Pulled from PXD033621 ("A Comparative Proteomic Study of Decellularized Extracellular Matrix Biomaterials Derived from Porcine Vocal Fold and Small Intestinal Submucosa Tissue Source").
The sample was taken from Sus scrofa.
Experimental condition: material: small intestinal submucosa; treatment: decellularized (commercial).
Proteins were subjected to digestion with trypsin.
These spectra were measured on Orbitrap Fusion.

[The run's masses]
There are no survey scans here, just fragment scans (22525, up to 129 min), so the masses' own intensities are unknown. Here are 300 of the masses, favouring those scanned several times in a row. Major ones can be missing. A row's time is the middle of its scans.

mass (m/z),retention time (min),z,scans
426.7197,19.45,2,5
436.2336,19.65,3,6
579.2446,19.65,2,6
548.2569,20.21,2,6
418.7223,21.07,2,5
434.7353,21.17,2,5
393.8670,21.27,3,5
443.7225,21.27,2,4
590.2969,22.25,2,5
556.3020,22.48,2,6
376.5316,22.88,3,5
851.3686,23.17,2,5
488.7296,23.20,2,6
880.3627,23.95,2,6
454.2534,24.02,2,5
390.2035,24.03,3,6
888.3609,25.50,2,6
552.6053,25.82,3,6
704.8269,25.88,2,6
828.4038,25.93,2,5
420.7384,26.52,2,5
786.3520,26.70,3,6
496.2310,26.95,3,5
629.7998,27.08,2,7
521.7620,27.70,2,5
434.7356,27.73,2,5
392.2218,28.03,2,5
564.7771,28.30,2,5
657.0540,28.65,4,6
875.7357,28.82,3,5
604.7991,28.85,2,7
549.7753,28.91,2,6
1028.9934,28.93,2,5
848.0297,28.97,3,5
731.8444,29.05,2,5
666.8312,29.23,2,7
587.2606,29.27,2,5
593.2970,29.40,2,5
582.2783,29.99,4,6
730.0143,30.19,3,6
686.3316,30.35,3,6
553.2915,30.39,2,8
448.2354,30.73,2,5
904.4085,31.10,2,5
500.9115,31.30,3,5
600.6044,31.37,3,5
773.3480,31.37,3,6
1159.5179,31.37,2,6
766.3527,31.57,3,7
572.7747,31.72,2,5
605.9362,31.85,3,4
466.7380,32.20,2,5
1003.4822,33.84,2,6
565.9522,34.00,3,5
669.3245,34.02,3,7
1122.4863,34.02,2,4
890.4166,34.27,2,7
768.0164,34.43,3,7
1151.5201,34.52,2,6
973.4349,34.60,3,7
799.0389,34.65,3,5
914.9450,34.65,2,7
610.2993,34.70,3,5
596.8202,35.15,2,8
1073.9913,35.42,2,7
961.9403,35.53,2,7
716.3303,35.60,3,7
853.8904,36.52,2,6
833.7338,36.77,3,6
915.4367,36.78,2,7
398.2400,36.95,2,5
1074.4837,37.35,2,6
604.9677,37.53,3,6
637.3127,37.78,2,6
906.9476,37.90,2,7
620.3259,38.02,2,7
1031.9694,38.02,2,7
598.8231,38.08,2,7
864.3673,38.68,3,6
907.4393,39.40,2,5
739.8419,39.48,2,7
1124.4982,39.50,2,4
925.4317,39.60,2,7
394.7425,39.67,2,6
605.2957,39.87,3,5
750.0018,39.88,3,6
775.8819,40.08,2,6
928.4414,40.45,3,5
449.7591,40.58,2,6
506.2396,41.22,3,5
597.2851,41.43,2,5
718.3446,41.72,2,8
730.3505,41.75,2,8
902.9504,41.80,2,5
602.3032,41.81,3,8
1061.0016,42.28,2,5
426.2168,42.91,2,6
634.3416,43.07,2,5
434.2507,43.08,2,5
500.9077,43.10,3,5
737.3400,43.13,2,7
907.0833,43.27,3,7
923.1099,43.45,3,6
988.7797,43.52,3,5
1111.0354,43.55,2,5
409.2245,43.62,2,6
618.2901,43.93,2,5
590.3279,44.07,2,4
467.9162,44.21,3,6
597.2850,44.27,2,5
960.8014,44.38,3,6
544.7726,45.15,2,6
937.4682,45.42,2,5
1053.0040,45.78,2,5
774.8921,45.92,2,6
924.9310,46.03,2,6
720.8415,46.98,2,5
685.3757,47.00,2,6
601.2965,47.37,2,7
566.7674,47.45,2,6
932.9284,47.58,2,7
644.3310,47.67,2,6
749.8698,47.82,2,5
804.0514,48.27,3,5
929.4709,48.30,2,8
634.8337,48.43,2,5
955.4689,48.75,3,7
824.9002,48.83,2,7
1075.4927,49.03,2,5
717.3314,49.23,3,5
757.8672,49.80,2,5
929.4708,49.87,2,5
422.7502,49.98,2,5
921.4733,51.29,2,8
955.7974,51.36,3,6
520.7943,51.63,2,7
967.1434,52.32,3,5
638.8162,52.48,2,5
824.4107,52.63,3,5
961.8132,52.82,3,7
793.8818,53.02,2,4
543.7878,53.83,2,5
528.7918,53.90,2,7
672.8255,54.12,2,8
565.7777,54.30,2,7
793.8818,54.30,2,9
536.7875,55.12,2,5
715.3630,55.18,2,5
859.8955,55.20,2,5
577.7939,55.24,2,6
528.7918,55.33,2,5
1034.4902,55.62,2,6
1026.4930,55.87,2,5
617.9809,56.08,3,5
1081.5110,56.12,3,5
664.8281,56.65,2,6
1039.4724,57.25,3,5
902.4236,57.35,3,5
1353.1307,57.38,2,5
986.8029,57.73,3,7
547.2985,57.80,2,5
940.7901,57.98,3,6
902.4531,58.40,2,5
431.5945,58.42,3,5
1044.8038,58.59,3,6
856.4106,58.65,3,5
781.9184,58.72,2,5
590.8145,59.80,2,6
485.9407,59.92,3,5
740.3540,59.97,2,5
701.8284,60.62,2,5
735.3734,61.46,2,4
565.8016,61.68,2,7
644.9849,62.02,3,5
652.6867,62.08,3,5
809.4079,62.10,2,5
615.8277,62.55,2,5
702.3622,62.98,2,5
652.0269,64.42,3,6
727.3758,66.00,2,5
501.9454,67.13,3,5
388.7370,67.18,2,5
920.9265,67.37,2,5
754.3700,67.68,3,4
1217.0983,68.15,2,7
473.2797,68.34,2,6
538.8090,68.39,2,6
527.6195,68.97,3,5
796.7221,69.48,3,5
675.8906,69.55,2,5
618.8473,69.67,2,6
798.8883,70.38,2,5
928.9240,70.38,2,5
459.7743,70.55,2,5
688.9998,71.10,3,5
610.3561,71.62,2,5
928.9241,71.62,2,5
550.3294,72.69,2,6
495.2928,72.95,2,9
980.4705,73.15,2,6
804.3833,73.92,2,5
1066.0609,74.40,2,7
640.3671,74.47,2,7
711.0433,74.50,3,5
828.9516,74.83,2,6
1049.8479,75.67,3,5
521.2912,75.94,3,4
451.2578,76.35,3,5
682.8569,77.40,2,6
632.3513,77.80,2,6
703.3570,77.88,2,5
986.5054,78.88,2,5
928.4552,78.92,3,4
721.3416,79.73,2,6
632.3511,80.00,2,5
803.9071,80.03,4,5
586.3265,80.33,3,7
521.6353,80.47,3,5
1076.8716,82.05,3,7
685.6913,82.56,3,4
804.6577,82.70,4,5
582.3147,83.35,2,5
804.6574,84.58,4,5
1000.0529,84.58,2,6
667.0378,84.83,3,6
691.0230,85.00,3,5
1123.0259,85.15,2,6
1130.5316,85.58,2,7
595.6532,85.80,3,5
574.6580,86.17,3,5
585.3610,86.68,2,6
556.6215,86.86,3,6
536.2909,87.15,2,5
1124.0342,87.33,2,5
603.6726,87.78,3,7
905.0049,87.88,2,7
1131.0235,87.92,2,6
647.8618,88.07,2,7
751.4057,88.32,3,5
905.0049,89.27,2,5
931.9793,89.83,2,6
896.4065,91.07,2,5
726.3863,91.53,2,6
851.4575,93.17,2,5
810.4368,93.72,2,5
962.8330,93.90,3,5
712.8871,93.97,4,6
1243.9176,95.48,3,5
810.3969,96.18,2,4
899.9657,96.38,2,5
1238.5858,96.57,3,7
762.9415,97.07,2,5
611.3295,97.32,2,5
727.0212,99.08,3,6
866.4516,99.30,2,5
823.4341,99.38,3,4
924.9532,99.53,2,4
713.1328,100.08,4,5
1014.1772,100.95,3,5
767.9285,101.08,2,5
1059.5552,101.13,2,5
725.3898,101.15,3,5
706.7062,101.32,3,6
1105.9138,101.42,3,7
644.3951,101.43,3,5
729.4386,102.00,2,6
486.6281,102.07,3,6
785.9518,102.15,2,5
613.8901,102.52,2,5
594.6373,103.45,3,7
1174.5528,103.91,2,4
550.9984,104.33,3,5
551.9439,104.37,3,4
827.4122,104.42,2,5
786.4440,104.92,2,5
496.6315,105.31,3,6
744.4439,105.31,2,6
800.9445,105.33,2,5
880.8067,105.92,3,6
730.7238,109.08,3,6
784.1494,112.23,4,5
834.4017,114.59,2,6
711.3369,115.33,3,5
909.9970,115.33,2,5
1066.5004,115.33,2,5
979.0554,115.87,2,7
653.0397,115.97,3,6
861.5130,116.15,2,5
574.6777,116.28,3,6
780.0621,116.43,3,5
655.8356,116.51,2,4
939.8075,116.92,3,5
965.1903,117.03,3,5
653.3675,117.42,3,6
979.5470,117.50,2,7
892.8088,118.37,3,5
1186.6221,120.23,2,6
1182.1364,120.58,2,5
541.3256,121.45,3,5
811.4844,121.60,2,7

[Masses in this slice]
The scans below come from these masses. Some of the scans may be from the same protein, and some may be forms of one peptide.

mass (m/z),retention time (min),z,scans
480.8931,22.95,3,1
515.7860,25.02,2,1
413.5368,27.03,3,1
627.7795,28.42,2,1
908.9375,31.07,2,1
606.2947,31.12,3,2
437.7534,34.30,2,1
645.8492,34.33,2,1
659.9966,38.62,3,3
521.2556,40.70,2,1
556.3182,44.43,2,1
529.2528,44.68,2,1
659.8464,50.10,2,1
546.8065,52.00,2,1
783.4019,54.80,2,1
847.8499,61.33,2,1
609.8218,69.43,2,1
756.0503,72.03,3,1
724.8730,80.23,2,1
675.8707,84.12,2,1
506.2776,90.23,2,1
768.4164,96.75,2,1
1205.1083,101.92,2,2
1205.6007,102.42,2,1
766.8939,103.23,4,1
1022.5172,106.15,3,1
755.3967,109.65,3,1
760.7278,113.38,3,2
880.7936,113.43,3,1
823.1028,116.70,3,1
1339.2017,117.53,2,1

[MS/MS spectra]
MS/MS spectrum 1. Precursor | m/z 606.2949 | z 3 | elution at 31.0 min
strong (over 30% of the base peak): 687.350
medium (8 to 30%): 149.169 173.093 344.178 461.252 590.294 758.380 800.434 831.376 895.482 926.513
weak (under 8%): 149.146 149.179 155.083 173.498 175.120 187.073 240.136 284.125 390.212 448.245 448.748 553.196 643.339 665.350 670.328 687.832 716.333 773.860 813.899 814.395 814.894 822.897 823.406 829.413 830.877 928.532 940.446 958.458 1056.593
Candidates, best first:
  ATEGEGSEQKIPEATNR [0.99]
Fragment annotation:
mz,ion
155.083,b2-H2O
173.093,b2
175.120,y1
187.073,internal-EG
284.125,b3-H2O
344.178,y6++
390.212,y3
461.252,y4
590.294,y5
665.350,y12++
670.328,y6-NH3
687.350,y6
758.380,y14++
800.434,y7
813.899,y15-H2O++
814.395,y15-NH3++
814.894,y15-NH3++ iso1
822.897,y15++
928.532,y8
1056.593,y9

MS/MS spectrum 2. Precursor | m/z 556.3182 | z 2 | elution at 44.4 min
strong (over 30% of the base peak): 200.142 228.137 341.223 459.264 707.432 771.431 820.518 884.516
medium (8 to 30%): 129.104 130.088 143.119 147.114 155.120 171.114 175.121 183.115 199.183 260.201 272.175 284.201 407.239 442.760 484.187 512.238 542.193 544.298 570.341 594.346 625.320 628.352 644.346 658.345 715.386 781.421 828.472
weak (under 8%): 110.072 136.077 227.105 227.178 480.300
Candidates, best first:
  NLLLNHM(+15.99)IK [0.99]
Fragment annotation:
mz,ion
110.072,imm(H)
129.104,y1-H2O
130.088,y1-NH3
147.114,y1
199.183,internal-LL-CO
200.142,a2
227.178,internal-LL
228.137,b2
260.201,y2
341.223,b3
407.239,y3
442.760,y7++
480.300,y4-CH4SO
512.238,internal-LNHM(+15.99)
544.298,y4
594.346,y5-CH4SO
658.345,y5
707.432,y6-CH4SO
771.431,y6
820.518,y7-CH4SO
884.516,y7
Apparently also in the isolation window: AVLIAGQPGTGK (2+), giving b2 171.114, b3 284.201, y5 459.264, y7 644.346, y8 715.386, y9 828.472

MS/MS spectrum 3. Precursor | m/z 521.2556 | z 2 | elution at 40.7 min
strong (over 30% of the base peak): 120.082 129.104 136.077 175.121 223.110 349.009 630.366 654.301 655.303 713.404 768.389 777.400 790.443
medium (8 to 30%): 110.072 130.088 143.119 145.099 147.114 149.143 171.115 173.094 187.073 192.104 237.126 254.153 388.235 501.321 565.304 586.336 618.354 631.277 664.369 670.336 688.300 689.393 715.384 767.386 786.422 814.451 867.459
Candidates, best first:
  YTM(+15.99)EINVR [0.99]
Fragment annotation:
mz,ion
136.077,imm(Y)
175.121,y1
237.126,a2
388.235,y3
501.321,y4
630.366,y5
713.404,y6-CH4SO
777.400,y6
814.451,y7-CH4SO

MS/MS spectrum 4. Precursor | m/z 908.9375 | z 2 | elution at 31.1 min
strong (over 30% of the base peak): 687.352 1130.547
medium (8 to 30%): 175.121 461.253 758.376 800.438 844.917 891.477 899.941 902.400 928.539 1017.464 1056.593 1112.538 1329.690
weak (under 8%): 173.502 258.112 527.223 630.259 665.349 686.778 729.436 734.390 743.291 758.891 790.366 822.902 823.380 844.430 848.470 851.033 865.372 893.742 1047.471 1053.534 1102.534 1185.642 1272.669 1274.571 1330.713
Same neutral mass as scan 1, at another charge and at about the same time. Recurring here: scan 1's y4, y6, y7, y8, y9, y12++, y14++ and y15++.
Candidates, best first:
  ATEGEGSEQKIPEATNR [0.99]
Fragment annotation:
mz,ion
175.121,y1
258.112,internal-EQ
461.253,y4
665.349,y12++
687.352,y6
743.291,b8-H2O
758.376,y14++
800.438,y7
822.902,y15++
899.941,p-H2O++
928.539,y8
1017.464,b10
1056.593,y9
1112.538,b11-H2O
1130.547,b11
1185.642,y10
1272.669,y11
1329.690,y12

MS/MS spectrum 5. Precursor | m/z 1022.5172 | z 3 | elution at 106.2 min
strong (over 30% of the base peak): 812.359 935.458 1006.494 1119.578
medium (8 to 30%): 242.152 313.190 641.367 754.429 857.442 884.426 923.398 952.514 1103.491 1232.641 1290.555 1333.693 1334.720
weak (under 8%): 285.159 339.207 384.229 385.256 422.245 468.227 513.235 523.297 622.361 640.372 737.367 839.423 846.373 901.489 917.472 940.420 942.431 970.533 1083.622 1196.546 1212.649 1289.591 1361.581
Candidates, best first:
  AAVAASGLN(+0.98)TLLEGDGQYTLLAPTNEAFEK [0.85]
Fragment annotation:
mz,ion
242.152,b3
313.190,b4
384.229,b5
468.227,y8++
513.235,internal-PTNEA
641.367,b8
737.367,y6
839.423,b10-H2O
857.442,b10
935.458,y8
952.514,b11-H2O
970.533,b11
1006.494,y9
1083.622,b12
1119.578,y10
1212.649,b13
1232.641,y11
1333.693,y12

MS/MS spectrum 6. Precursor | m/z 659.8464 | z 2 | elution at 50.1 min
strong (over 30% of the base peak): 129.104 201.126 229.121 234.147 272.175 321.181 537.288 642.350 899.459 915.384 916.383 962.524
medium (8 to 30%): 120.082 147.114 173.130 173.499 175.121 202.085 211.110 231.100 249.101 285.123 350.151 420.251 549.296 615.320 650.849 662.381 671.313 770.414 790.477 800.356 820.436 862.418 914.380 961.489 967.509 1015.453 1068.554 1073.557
Candidates, best first:
  (+27.99)-SLQGDKLEVSSK [0.60]
  S(+27.99)LQGDKLEVSSK [0.25]
Too few site-determining ions to place the modification firmly.
Fragment annotation (first sequence):
mz,ion
129.104,y1-H2O
147.114,y1
201.126,a2
211.110,b2-H2O
229.121,b2
234.147,y2
321.181,y3
420.251,y4
537.288,y10-NH3++
549.296,y5
650.849,p-H2O++
662.381,y6
770.414,b7
790.477,y7
899.459,b8
962.524,y9
1073.557,y10-NH3

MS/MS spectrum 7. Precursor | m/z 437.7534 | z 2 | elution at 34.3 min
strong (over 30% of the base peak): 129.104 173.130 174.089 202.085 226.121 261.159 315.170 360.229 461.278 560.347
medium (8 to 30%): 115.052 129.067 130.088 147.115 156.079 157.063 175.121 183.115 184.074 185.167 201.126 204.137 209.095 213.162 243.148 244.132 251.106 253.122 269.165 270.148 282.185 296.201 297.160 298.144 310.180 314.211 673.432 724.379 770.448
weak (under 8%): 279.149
Candidates, best first:
  NSLVTVNK [0.99]
Fragment annotation:
mz,ion
129.104,y1-H2O
130.088,y1-NH3
147.115,y1
173.130,internal-SL-CO
174.089,a2
183.115,internal-SL-H2O
184.074,b2-H2O
185.167,internal-LV-CO
201.126,internal-SL
202.085,b2
213.162,internal-LV
243.148,y2-H2O
244.132,y2-NH3
261.159,y2
296.201,internal-LVT-H2O
297.160,b3-H2O
298.144,b3-NH3
314.211,internal-LVT
315.170,b3
360.229,y3
461.278,y4
560.347,y5
673.432,y6

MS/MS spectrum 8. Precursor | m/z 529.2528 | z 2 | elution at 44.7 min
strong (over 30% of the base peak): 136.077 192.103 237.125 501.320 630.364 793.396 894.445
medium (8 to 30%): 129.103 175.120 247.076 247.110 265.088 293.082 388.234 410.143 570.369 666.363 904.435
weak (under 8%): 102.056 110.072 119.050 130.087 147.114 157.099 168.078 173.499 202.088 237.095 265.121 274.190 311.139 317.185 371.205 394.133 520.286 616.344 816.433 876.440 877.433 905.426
Compared with scan 3, this peptide measures about 15.99 Da heavier. Shared peaks include scan 3's y1, y3, y4 and y5. Shifted by that mass: that scan's y6 to 793.396.
Candidates, best first:
  YTM(+31.99)EINVR [0.90]
Fragment annotation:
mz,ion
102.056,imm(E)
136.077,imm(Y)
175.120,y1
237.095,internal-TM(+31.99)-CO
237.125,a2
247.076,internal-TM(+31.99)-H2O
247.110,b2-H2O
265.088,internal-TM(+31.99)
265.121,b2
274.190,y2
293.082,internal-M(+31.99)E
371.205,y3-NH3
388.234,y3
394.133,internal-TM(+31.99)E
410.143,b3-H2O
501.320,y4
630.364,y5
793.396,y6
876.440,y7-H2O
894.445,y7

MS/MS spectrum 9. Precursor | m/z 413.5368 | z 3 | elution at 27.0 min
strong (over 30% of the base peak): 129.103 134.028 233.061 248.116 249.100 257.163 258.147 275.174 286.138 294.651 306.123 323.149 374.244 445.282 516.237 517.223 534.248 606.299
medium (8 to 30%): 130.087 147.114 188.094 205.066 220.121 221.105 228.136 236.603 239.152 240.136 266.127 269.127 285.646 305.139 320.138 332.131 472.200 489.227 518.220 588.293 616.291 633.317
Candidates, best first:
  QHGPNVC(+58.01)AVQK [0.99]
Fragment annotation:
mz,ion
129.103,y1-H2O
130.087,y1-NH3
147.114,y1
205.066,internal-C(+58.01)A-CO
228.136,internal-VQ
233.061,internal-C(+58.01)A
248.116,b2-H2O
249.100,b2-NH3
257.163,y2-H2O
258.147,y2-NH3
266.127,b2
269.127,internal-GPN
275.174,y2
305.139,b3-H2O
306.123,b3-NH3
323.149,b3
332.131,internal-VC(+58.01)A
374.244,y3
445.282,y4
516.237,b5-H2O
517.223,b5-NH3
534.248,b5
606.299,y5
616.291,b6-NH3
633.317,b6

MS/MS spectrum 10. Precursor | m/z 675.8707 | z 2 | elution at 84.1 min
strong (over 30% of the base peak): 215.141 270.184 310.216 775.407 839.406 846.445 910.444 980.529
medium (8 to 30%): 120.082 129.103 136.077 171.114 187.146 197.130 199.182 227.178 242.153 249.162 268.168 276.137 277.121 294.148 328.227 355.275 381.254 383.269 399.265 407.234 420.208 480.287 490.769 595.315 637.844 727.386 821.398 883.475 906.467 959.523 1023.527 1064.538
Candidates, best first:
  LTLLAPM(+15.99)N(+0.98)SVFK [0.55]
  LTLLAP(+15.99)MN(+0.98)SVFK [0.40]
Too few site-determining ions to place the modification firmly.
Fragment annotation (first sequence):
mz,ion
120.082,imm(F)
129.103,y1-H2O
187.146,a2
197.130,b2-H2O
199.182,internal-LL-CO
215.141,b2
227.178,internal-LL
310.216,b3-H2O
328.227,b3
399.265,internal-TLLA
420.208,y7++
480.287,y4
595.315,y5
775.407,y7-CH4SO
821.398,y7-H2O
839.406,y7
846.445,y8-CH4SO
910.444,y8
1023.527,y9

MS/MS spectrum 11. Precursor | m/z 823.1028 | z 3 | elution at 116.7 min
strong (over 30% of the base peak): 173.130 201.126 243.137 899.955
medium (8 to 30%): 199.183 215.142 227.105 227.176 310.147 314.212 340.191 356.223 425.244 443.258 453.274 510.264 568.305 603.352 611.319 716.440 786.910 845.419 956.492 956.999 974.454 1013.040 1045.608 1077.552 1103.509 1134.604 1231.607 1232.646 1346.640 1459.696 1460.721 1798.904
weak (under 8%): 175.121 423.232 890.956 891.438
Candidates, best first:
  SLLELIPELIDKEEAYTSIM(+31.99)K [0.90]
Fragment annotation:
mz,ion
173.130,a2
199.183,internal-LL-CO
201.126,b2
215.142,internal-LE-CO
227.105,internal-PE
227.176,internal-LL
243.137,internal-LE
310.147,y2
314.212,b3
340.191,internal-IPE
356.223,internal-LLE
423.232,y3
425.244,b4-H2O
443.258,b4
453.274,internal-ELIP
510.264,y4
568.305,internal-PELID
611.319,y5
786.910,y13++
845.419,y7
890.956,y15-H2O++
891.438,y15-NH3++
899.955,y15++
956.492,y16++
956.999,y16++ iso1
974.454,y8
1013.040,y17++
1077.552,y18++
1103.509,y9
1231.607,y10
1346.640,y11
1459.696,y12
1798.904,y15

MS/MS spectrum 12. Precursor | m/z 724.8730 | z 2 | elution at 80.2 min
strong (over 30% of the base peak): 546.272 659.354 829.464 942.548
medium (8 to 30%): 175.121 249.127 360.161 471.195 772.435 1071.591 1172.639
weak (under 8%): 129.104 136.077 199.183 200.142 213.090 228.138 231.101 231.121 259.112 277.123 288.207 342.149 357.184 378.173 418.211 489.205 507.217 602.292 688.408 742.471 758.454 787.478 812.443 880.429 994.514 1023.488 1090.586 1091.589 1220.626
Candidates, best first:
  EFTEIGLLGAQDR [0.99]
Fragment annotation:
mz,ion
175.121,y1
213.090,internal-TE-H2O
231.101,internal-TE
249.127,a2
259.112,b2-H2O
277.123,b2
360.161,b3-H2O
378.173,b3
418.211,y3
489.205,b4-H2O
507.217,b4
546.272,y5
602.292,b5-H2O
659.354,y6
772.435,y7
812.443,y8-NH3
829.464,y8
942.548,y9
1071.591,y10
1172.639,y11

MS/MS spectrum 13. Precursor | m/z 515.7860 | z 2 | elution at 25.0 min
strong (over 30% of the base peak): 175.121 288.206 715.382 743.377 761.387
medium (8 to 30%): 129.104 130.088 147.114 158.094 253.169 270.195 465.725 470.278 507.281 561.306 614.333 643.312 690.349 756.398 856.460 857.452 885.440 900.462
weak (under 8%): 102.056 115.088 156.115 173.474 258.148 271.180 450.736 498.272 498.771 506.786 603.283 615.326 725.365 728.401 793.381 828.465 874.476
Candidates, best first:
  LRAEGSEIR [0.99]
Fragment annotation:
mz,ion
102.056,imm(E)
158.094,y1-NH3
175.121,y1
253.169,b2-NH3
270.195,b2
271.180,y2-NH3
288.206,y2
450.736,y8-NH3++
470.278,b4
506.786,p-H2O++
507.281,p-NH3++
561.306,y5
614.333,b6
690.349,y6
715.382,a7
725.365,b7-H2O
743.377,b7
761.387,y7
828.465,a8
856.460,b8
900.462,y8-NH3

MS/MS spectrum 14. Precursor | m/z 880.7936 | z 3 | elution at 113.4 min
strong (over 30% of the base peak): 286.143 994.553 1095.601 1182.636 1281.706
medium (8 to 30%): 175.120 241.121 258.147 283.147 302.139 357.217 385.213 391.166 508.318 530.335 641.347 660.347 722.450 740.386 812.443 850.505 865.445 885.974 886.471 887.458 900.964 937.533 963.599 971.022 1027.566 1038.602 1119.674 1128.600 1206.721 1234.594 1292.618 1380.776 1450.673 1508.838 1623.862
Candidates, best first:
  N(+0.98)GLVSDLGIFDQVVSTGGGGHVELLR [0.95]
Fragment annotation:
mz,ion
175.120,y1
258.147,a3
286.143,b3
302.139,internal-VSD
357.217,a4
385.213,b4
391.166,internal-FDQ
530.335,y4
885.974,y17++
886.471,y17++ iso1
937.533,y9
971.022,y19++
994.553,y10
1027.566,y20++
1095.601,y11
1128.600,y22++
1182.636,y12
1281.706,y13
1380.776,y14
1508.838,y15
1623.862,y16

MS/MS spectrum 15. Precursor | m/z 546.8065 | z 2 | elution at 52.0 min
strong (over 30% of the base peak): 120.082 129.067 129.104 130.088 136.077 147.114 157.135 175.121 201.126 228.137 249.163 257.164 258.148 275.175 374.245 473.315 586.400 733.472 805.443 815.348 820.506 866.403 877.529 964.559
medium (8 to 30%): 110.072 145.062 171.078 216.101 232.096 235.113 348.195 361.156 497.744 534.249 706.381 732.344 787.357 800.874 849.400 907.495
Candidates, best first:
  GASGSFIVVQK [0.99]
Fragment annotation:
mz,ion
120.082,imm(F)
129.067,b2
129.104,y1-H2O
130.088,y1-NH3
145.062,internal-SG
147.114,y1
216.101,b3
228.137,internal-VQ
232.096,internal-SGS
235.113,internal-SF
257.164,y2-H2O
258.148,y2-NH3
275.175,y2
348.195,internal-SFI
374.245,y3
473.315,y4
586.400,y5
733.472,y6
820.506,y7
877.529,y8
964.559,y9

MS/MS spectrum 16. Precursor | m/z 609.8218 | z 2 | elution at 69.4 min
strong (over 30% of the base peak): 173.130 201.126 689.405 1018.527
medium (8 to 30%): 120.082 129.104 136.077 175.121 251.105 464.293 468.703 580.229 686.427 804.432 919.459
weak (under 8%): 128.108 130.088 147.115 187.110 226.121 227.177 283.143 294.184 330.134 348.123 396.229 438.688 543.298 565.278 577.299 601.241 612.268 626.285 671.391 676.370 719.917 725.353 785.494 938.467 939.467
Candidates, best first:
  TVVDDPQGLFK [0.99]
Fragment annotation:
mz,ion
120.082,imm(F)
129.104,y1-H2O
130.088,y1-NH3
147.115,y1
173.130,a2
201.126,b2
226.121,internal-PQ
283.143,internal-PQG
294.184,y2
330.134,internal-VDD
396.229,internal-PQGL
464.293,y4
543.298,internal-PQGLF
689.405,y6
804.432,y7
919.459,y8
1018.527,y9

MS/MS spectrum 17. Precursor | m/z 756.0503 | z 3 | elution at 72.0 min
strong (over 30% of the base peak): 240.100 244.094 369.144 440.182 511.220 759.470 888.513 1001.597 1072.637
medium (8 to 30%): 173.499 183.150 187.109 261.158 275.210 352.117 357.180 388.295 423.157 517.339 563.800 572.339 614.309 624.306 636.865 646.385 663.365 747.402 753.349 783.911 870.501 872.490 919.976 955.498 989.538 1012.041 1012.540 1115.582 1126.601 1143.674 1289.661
Candidates, best first:
  DQLASK(+58.01)YLYHGQTLDTLGGK [0.35]
Fragment annotation:
mz,ion
187.109,y2-NH3
244.094,b2
261.158,y3
357.180,b3
563.800,y11++
919.976,y16++
955.498,y17++
989.538,y10
1012.041,y18++
1012.540,y18++ iso1
1126.601,y11
1289.661,y12

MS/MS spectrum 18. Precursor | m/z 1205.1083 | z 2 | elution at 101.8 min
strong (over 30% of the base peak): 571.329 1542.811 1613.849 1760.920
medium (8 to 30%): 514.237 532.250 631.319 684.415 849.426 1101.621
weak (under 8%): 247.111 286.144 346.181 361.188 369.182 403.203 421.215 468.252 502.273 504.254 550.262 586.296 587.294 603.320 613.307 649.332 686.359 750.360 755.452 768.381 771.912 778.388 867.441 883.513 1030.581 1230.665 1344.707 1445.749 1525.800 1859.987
Candidates, best first:
  EGVYTVFAPTNEAFQALPLGER [0.98]
Fragment annotation:
mz,ion
286.144,b3
361.188,y3
421.215,internal-GVYT
532.250,b5-H2O
550.262,b5
571.329,y5
631.319,b6-H2O
649.332,b6
684.415,y6
755.452,y7
771.912,y14++
778.388,b7-H2O
849.426,b8-H2O
867.441,b8
883.513,y8
1030.581,y9
1101.621,y10
1230.665,y11
1344.707,y12
1445.749,y13
1525.800,y14-NH3
1542.811,y14
1613.849,y15
1760.920,y16
1859.987,y17

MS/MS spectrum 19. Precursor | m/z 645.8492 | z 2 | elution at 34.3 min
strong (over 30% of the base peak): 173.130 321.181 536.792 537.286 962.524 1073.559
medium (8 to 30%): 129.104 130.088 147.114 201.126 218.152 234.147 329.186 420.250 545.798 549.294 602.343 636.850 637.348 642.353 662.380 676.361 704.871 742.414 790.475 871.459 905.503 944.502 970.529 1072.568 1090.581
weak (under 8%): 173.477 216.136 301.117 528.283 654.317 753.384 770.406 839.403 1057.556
Candidates, best first:
  SLQGDKLEVSSK [0.99]
Fragment annotation:
mz,ion
129.104,y1-H2O
130.088,y1-NH3
147.114,y1
173.130,a2
201.126,b2
216.136,y2-H2O
234.147,y2
301.117,internal-QGD
321.181,y3
329.186,b3
420.250,y4
536.792,y10-H2O++
537.286,y10-NH3++
545.798,y10++
549.294,y5
602.343,y11++
636.850,p-H2O++
637.348,p-NH3++
662.380,y6
742.414,b7
790.475,y7
871.459,b8
905.503,y8
962.524,y9
970.529,b9
1057.556,b10
1072.568,y10-H2O
1073.559,y10-NH3
1090.581,y10

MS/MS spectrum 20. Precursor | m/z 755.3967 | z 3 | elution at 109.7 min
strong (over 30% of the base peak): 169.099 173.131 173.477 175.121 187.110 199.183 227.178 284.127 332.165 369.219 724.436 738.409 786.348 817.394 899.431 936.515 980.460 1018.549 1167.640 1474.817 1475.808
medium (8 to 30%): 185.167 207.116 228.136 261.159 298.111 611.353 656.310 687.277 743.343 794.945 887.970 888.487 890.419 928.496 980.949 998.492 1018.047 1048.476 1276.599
Candidates, best first:
  LVPDM(+15.99)TPEVVSEQVISYLTK [0.60]
Fragment annotation:
mz,ion
185.167,a2
724.436,y6
899.431,b8
980.460,b9-H2O
998.492,b9
1167.640,y10

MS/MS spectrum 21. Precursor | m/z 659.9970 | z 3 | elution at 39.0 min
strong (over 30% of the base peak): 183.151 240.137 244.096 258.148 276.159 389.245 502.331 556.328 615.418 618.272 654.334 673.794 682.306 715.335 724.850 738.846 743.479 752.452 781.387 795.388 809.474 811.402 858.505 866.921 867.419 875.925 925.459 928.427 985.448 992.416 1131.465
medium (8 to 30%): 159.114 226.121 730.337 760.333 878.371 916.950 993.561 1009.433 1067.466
Candidates, best first: unassigned

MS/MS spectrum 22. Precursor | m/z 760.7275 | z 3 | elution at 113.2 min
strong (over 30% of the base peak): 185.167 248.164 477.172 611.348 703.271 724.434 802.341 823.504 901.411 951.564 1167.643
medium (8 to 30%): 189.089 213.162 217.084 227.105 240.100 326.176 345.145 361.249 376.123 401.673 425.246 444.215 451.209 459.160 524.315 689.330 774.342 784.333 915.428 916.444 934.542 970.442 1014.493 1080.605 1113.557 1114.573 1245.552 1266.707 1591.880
Candidates, best first:
  LVPDM(+31.99)TPEVVSEQVISYLTK [0.85]
Fragment annotation:
mz,ion
185.167,a2
189.089,internal-SE-CO
213.162,b2
217.084,internal-SE
227.105,internal-PE
248.164,y2
326.176,internal-PEV
345.145,internal-SEQ
361.249,y3
376.123,internal-PDM(+31.99)
425.246,b4
444.215,internal-VSEQ
477.172,internal-PDM(+31.99)T
524.315,y4
611.348,y5
689.330,b6
703.271,internal-PDM(+31.99)TPE
724.434,y6
823.504,y7
915.428,b8
934.542,y8-NH3
951.564,y8
1014.493,b9
1080.605,y9
1113.557,b10
1167.643,y10
1266.707,y11
1591.880,y14

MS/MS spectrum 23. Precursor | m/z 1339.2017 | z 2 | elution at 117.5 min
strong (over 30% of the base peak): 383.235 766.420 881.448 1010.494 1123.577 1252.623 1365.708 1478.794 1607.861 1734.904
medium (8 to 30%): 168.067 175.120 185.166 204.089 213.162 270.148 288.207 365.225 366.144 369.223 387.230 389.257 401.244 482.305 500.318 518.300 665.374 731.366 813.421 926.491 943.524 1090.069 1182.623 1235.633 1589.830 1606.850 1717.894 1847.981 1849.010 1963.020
Candidates, best first:
  VISTVTNN(+0.98)IQQIIEIEDTFETLR [0.60]
  VISTVTN(+0.98)NIQQIIEIEDTFETLR [0.35]
Too few site-determining ions to place the modification firmly.
Fragment annotation (first sequence):
mz,ion
175.120,y1
185.166,a2
213.162,b2
288.207,y2
383.235,b4-H2O
389.257,y3
401.244,b4
482.305,b5-H2O
500.318,b5
518.300,y4
665.374,y5
766.420,y6
881.448,y7
926.491,b9-NH3
943.524,b9
1010.494,y8
1123.577,y9
1182.623,b11-NH3
1252.623,y10
1365.708,y11
1478.794,y12
1589.830,y13-NH3
1606.850,y13
1607.861,y13 iso1
1717.894,y14-NH3
1734.904,y14
1847.981,y15
1963.020,y16

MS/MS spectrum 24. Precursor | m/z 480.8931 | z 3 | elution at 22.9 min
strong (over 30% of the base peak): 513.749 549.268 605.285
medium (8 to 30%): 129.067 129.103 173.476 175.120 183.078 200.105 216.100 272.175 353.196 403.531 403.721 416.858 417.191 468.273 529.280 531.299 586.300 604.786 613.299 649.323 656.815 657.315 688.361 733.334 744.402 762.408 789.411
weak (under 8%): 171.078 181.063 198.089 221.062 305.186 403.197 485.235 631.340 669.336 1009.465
Candidates, best first:
  GASQAGM(+31.99)TGYGRPR [0.90]
Fragment annotation:
mz,ion
129.067,b2
175.120,y1
198.089,b3-H2O
200.105,internal-QA
216.100,b3
221.062,internal-GM(+31.99)
272.175,y2
353.196,y6++
403.721,y7++
468.273,y4-NH3
485.235,y8++
513.749,y9++
549.268,y10++
604.786,y11-NH3++
605.285,y11-NH3++ iso1
613.299,y11++
631.340,y5-NH3
656.815,y12++
657.315,y12++ iso1
688.361,y6-NH3
789.411,y7-NH3
1009.465,y9-NH3

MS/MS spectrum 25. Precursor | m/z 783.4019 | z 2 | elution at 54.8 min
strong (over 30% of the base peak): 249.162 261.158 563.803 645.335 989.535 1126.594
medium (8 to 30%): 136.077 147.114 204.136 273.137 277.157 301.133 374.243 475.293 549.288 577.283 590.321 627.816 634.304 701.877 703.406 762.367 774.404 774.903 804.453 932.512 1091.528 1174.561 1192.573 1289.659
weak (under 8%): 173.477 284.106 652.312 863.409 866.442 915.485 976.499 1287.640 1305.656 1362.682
Candidates, best first:
  YLYHGQTLDTLGGK [0.99]
Fragment annotation:
mz,ion
136.077,imm(Y)
147.114,y1
204.136,y2
249.162,a2
261.158,y3
273.137,internal-YH-CO
277.157,b2
301.133,internal-YH
374.243,y4
475.293,y5
549.288,a4
563.803,y11++
577.283,b4
590.321,y6
634.304,b5
645.335,y12++
701.877,y13++
703.406,y7
762.367,b6
774.404,p-H2O++
774.903,p-NH3++
804.453,y8
863.409,b7
915.485,y9-NH3
932.512,y9
976.499,b8
989.535,y10
1091.528,b9
1126.594,y11
1174.561,b10-H2O
1192.573,b10
1287.640,b11-H2O
1289.659,y12
1305.656,b11
1362.682,b12

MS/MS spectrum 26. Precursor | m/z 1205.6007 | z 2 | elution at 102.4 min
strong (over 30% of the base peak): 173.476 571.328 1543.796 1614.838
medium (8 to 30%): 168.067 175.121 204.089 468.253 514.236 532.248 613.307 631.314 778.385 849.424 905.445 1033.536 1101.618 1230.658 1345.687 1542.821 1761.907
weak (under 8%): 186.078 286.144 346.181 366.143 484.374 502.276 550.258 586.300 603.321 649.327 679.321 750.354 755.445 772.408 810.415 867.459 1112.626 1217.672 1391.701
Against scan 18, this peptide measures about 0.98 Da heavier. Shared peaks include that scan's b3, b5, b6, y5, y7, y10 and y11. Shifted by that mass, divided by the ion's charge: scan 18's y12 to 1345.687, y14 to 1543.796, y14++ to 772.408, y15 to 1614.838, y16 to 1761.907.
Candidates, best first:
  EGVYTVFAPTN(+0.98)EAFQALPLGER [0.99]
Fragment annotation:
mz,ion
175.121,y1
286.144,b3
532.248,b5-H2O
550.258,b5
571.328,y5
631.314,b6-H2O
649.327,b6
755.445,y7
772.408,y14++
778.385,b7-H2O
849.424,b8-H2O
1101.618,y10
1230.658,y11
1345.687,y12
1543.796,y14
1614.838,y15
1761.907,y16

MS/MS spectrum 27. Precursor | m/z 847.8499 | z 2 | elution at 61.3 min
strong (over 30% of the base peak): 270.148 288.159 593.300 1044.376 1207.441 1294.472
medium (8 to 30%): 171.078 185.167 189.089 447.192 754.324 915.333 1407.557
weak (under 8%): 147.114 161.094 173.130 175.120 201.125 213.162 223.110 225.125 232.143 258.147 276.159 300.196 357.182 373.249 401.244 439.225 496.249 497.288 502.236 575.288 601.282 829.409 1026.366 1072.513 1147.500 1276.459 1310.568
Candidates, best first:
  STVISYEC(+58.01)C(+58.01)PGYEK [0.99]
Fragment annotation:
mz,ion
147.114,y1
161.094,a2
171.078,b2-H2O
173.130,internal-TV-CO
185.167,internal-VI-CO
189.089,b2
201.125,internal-TV
213.162,internal-VI
258.147,y2-H2O
270.148,b3-H2O
276.159,y2
288.159,b3
300.196,internal-VIS
373.249,a4
401.244,b4
439.225,y3
447.192,internal-PGYE
496.249,y4
575.288,y5-H2O
593.300,y5
754.324,y6
915.333,y7
1026.366,y8-H2O
1044.376,y8
1207.441,y9
1276.459,y10-H2O
1294.472,y10
1407.557,y11

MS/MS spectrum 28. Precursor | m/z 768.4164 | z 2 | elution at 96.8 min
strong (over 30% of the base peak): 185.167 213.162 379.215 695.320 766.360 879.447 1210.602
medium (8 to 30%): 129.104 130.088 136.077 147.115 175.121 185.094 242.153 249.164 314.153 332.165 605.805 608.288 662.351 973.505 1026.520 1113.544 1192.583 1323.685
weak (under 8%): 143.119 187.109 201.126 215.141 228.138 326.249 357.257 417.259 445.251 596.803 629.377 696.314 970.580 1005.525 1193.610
Candidates, best first:
  VILPSFLASGGDGFR [0.99]
Fragment annotation:
mz,ion
175.121,y1
185.094,internal-PS
185.167,a2
213.162,b2
314.153,internal-PSF-H2O
326.249,b3
332.165,internal-PSF
379.215,y3
445.251,internal-LPSF
596.803,y12-H2O++
605.805,y12++
608.288,y6
662.351,y13++
695.320,y7
766.360,y8
879.447,y9
1026.520,y10
1113.544,y11
1192.583,y12-H2O
1210.602,y12
1323.685,y13

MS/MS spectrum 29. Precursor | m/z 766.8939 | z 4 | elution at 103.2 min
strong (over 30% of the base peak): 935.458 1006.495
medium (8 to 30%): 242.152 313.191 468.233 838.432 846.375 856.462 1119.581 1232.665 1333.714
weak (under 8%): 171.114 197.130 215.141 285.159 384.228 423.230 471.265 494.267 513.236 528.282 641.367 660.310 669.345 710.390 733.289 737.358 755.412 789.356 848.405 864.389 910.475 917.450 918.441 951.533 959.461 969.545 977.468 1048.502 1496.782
Relative to scan 5, this peptide measures about 0.98 Da lighter. Shared peaks include that scan's b8, y6, y8, y8++, y9, y10, y11 and y12. Moved by the same mass: scan 5's b10 to 856.462, b11 to 969.545.
Candidates, best first:
  AAVAASGLNTLLEGDGQYTLLAPTNEAFEK [0.99]
Fragment annotation:
mz,ion
171.114,internal-AV
197.130,internal-TL-H2O
215.141,internal-TL
242.152,b3
285.159,internal-GLN
313.191,b4
384.228,b5
423.230,y3
468.233,y8++
471.265,b6
494.267,y4
513.236,internal-PTNEA
528.282,b7
641.367,b8
660.310,internal-PTNEAF
737.358,y6
755.412,b9
856.462,b10
917.450,y8-H2O
935.458,y8
951.533,b11-H2O
969.545,b11
1006.495,y9
1119.581,y10
1232.665,y11
1333.714,y12
1496.782,y13

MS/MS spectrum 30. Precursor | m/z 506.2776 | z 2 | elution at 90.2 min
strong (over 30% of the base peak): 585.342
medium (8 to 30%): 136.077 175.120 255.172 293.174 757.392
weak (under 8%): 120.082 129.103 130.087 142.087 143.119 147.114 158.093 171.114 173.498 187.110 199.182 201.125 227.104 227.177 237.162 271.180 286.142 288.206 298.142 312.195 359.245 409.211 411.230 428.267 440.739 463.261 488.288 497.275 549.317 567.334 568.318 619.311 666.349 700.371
Candidates, best first:
  (+27.99)-ILGDPEALR [0.85]
Fragment annotation:
mz,ion
142.087,b1
143.119,internal-LG-CO
158.093,y1-NH3
171.114,internal-LG
175.120,y1
227.104,internal-PE
227.177,a2
237.162,b2-H2O
255.172,b2
271.180,y2-NH3
286.142,internal-LGD
288.206,y2
293.174,y5++
298.142,internal-PEA
312.195,b3
359.245,y3
409.211,b4-H2O
411.230,internal-PEAL
488.288,y4
497.275,p-H2O++
567.334,y5-H2O
568.318,y5-NH3
585.342,y5
700.371,y6
757.392,y7

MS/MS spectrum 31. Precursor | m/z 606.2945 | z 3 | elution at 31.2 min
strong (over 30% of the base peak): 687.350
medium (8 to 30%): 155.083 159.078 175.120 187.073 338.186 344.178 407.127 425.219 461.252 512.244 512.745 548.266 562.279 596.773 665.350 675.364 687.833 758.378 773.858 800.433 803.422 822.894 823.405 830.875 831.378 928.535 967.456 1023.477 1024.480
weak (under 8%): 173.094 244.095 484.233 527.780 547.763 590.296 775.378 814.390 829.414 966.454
Same precursor as scan 1 and at about the same time. The peaks in common include that scan's y5, y6, y6++, y7, y8, y12++, y14++ and y15++.
Candidates, best first:
  ATEGEGSEQKIPEATNR [0.99]
Fragment annotation:
mz,ion
155.083,b2-H2O
159.078,internal-EG-CO
173.094,b2
175.120,y1
187.073,internal-EG
244.095,internal-GEG
344.178,y6++
461.252,y4
590.296,y5
665.350,y12++
687.350,y6
758.378,y14++
800.433,y7
814.390,y15-NH3++
822.894,y15++
928.535,y8

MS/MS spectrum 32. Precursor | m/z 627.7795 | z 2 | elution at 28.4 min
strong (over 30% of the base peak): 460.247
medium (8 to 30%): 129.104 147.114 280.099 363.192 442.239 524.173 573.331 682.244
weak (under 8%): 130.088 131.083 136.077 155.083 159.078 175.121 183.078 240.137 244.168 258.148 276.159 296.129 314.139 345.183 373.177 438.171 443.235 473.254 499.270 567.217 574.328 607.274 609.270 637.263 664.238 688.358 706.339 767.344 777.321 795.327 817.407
Candidates, best first:
  SAC(+47.98)KEDIPSEK [0.90]
Fragment annotation:
mz,ion
129.104,y1-H2O
130.088,y1-NH3
131.083,a2
147.114,y1
159.078,b2
258.148,y2-H2O
276.159,y2
280.099,internal-C(+47.98)K
296.129,internal-PSE-H2O
314.139,internal-PSE
345.183,y3-H2O
363.192,y3
373.177,internal-KED
438.171,b4
442.239,y4-H2O
460.247,y4
473.254,y8++
524.173,internal-C(+47.98)KED
567.217,b5
573.331,y5
664.238,b6-H2O
682.244,b6
688.358,y6
777.321,b7-H2O
795.327,b7
817.407,y7

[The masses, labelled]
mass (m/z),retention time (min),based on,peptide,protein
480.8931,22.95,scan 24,GASQAGM(+31.99)TGYGRPR,TAGLN
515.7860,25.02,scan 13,LRAEGSEIR,Protein disulfide-isomerase (A0A8D0VI39)
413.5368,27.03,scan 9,QHGPNVC(+58.01)AVQK,TGFBI
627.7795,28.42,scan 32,SAC(+47.98)KEDIPSEK,Astrocytic phosphoprotein PEA-15 (A0A8D0YNN1)
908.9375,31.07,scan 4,ATEGEGSEQKIPEATNR,Antithrombin-III (A0A8D1U2U1)
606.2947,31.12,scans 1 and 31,ATEGEGSEQKIPEATNR,Antithrombin-III (A0A8D1U2U1)
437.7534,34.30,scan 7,NSLVTVNK,TGFBI
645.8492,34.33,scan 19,SLQGDKLEVSSK,TGFBI
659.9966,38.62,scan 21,unknown,-
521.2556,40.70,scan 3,YTM(+15.99)EINVR,ALOX15
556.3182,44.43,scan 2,NLLLNHM(+15.99)IK,TGFBI
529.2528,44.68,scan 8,YTM(+31.99)EINVR,ALOX15
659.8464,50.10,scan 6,(+27.99)-SLQGDKLEVSSK (site uncertain),TGFBI
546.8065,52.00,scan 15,GASGSFIVVQK,HP1BP3
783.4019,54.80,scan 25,YLYHGQTLDTLGGK,TGFBI
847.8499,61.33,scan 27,STVISYEC(+58.01)C(+58.01)PGYEK,TGFBI
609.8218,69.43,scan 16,TVVDDPQGLFK,ALOX15
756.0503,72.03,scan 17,DQLASK(+58.01)YLYHGQTLDTLGGK (only a guess),"TGFBI, if the peptide is right"
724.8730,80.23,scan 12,EFTEIGLLGAQDR,ALOX15
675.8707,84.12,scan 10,LTLLAPM(+15.99)N(+0.98)SVFK (site uncertain),TGFBI
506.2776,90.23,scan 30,(+27.99)-ILGDPEALR,TGFBI
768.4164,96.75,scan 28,VILPSFLASGGDGFR,NT5E
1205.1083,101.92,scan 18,EGVYTVFAPTNEAFQALPLGER,TGFBI
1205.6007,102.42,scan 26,EGVYTVFAPTN(+0.98)EAFQALPLGER,TGFBI
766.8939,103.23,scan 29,AAVAASGLNTLLEGDGQYTLLAPTNEAFEK,a variant or close relative of TGFBI
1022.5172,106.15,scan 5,AAVAASGLN(+0.98)TLLEGDGQYTLLAPTNEAFEK,a variant or close relative of TGFBI
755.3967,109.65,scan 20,LVPDM(+15.99)TPEVVSEQVISYLTK (uncertain),"CNDP2, if the peptide is right"
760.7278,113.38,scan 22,LVPDM(+31.99)TPEVVSEQVISYLTK,CNDP2
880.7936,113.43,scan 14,N(+0.98)GLVSDLGIFDQVVSTGGGGHVELLR,ALOX15
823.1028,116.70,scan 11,SLLELIPELIDKEEAYTSIM(+31.99)K,LRPPRC
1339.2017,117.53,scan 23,VISTVTNN(+0.98)IQQIIEIEDTFETLR (site uncertain),TGFBI

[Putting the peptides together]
- Scans 2, 5, 6, 7, 9, 10, 18, 19, 23, 25, 26, 27, 29 and 30: 11 peptides of Transforming growth factor-beta-induced protein ig-h3 (TGFBI, O11780) or of its close relatives. Scan 17 may belong here too.
- Scans 3, 8, 12, 14 and 16: 4 peptides of Polyunsaturated fatty acid lipoxygenase ALOX15 (ALOX15, P16469). These scans cover residues 116-126, 396-403, 406-431 and 502-514 of its 663 residues.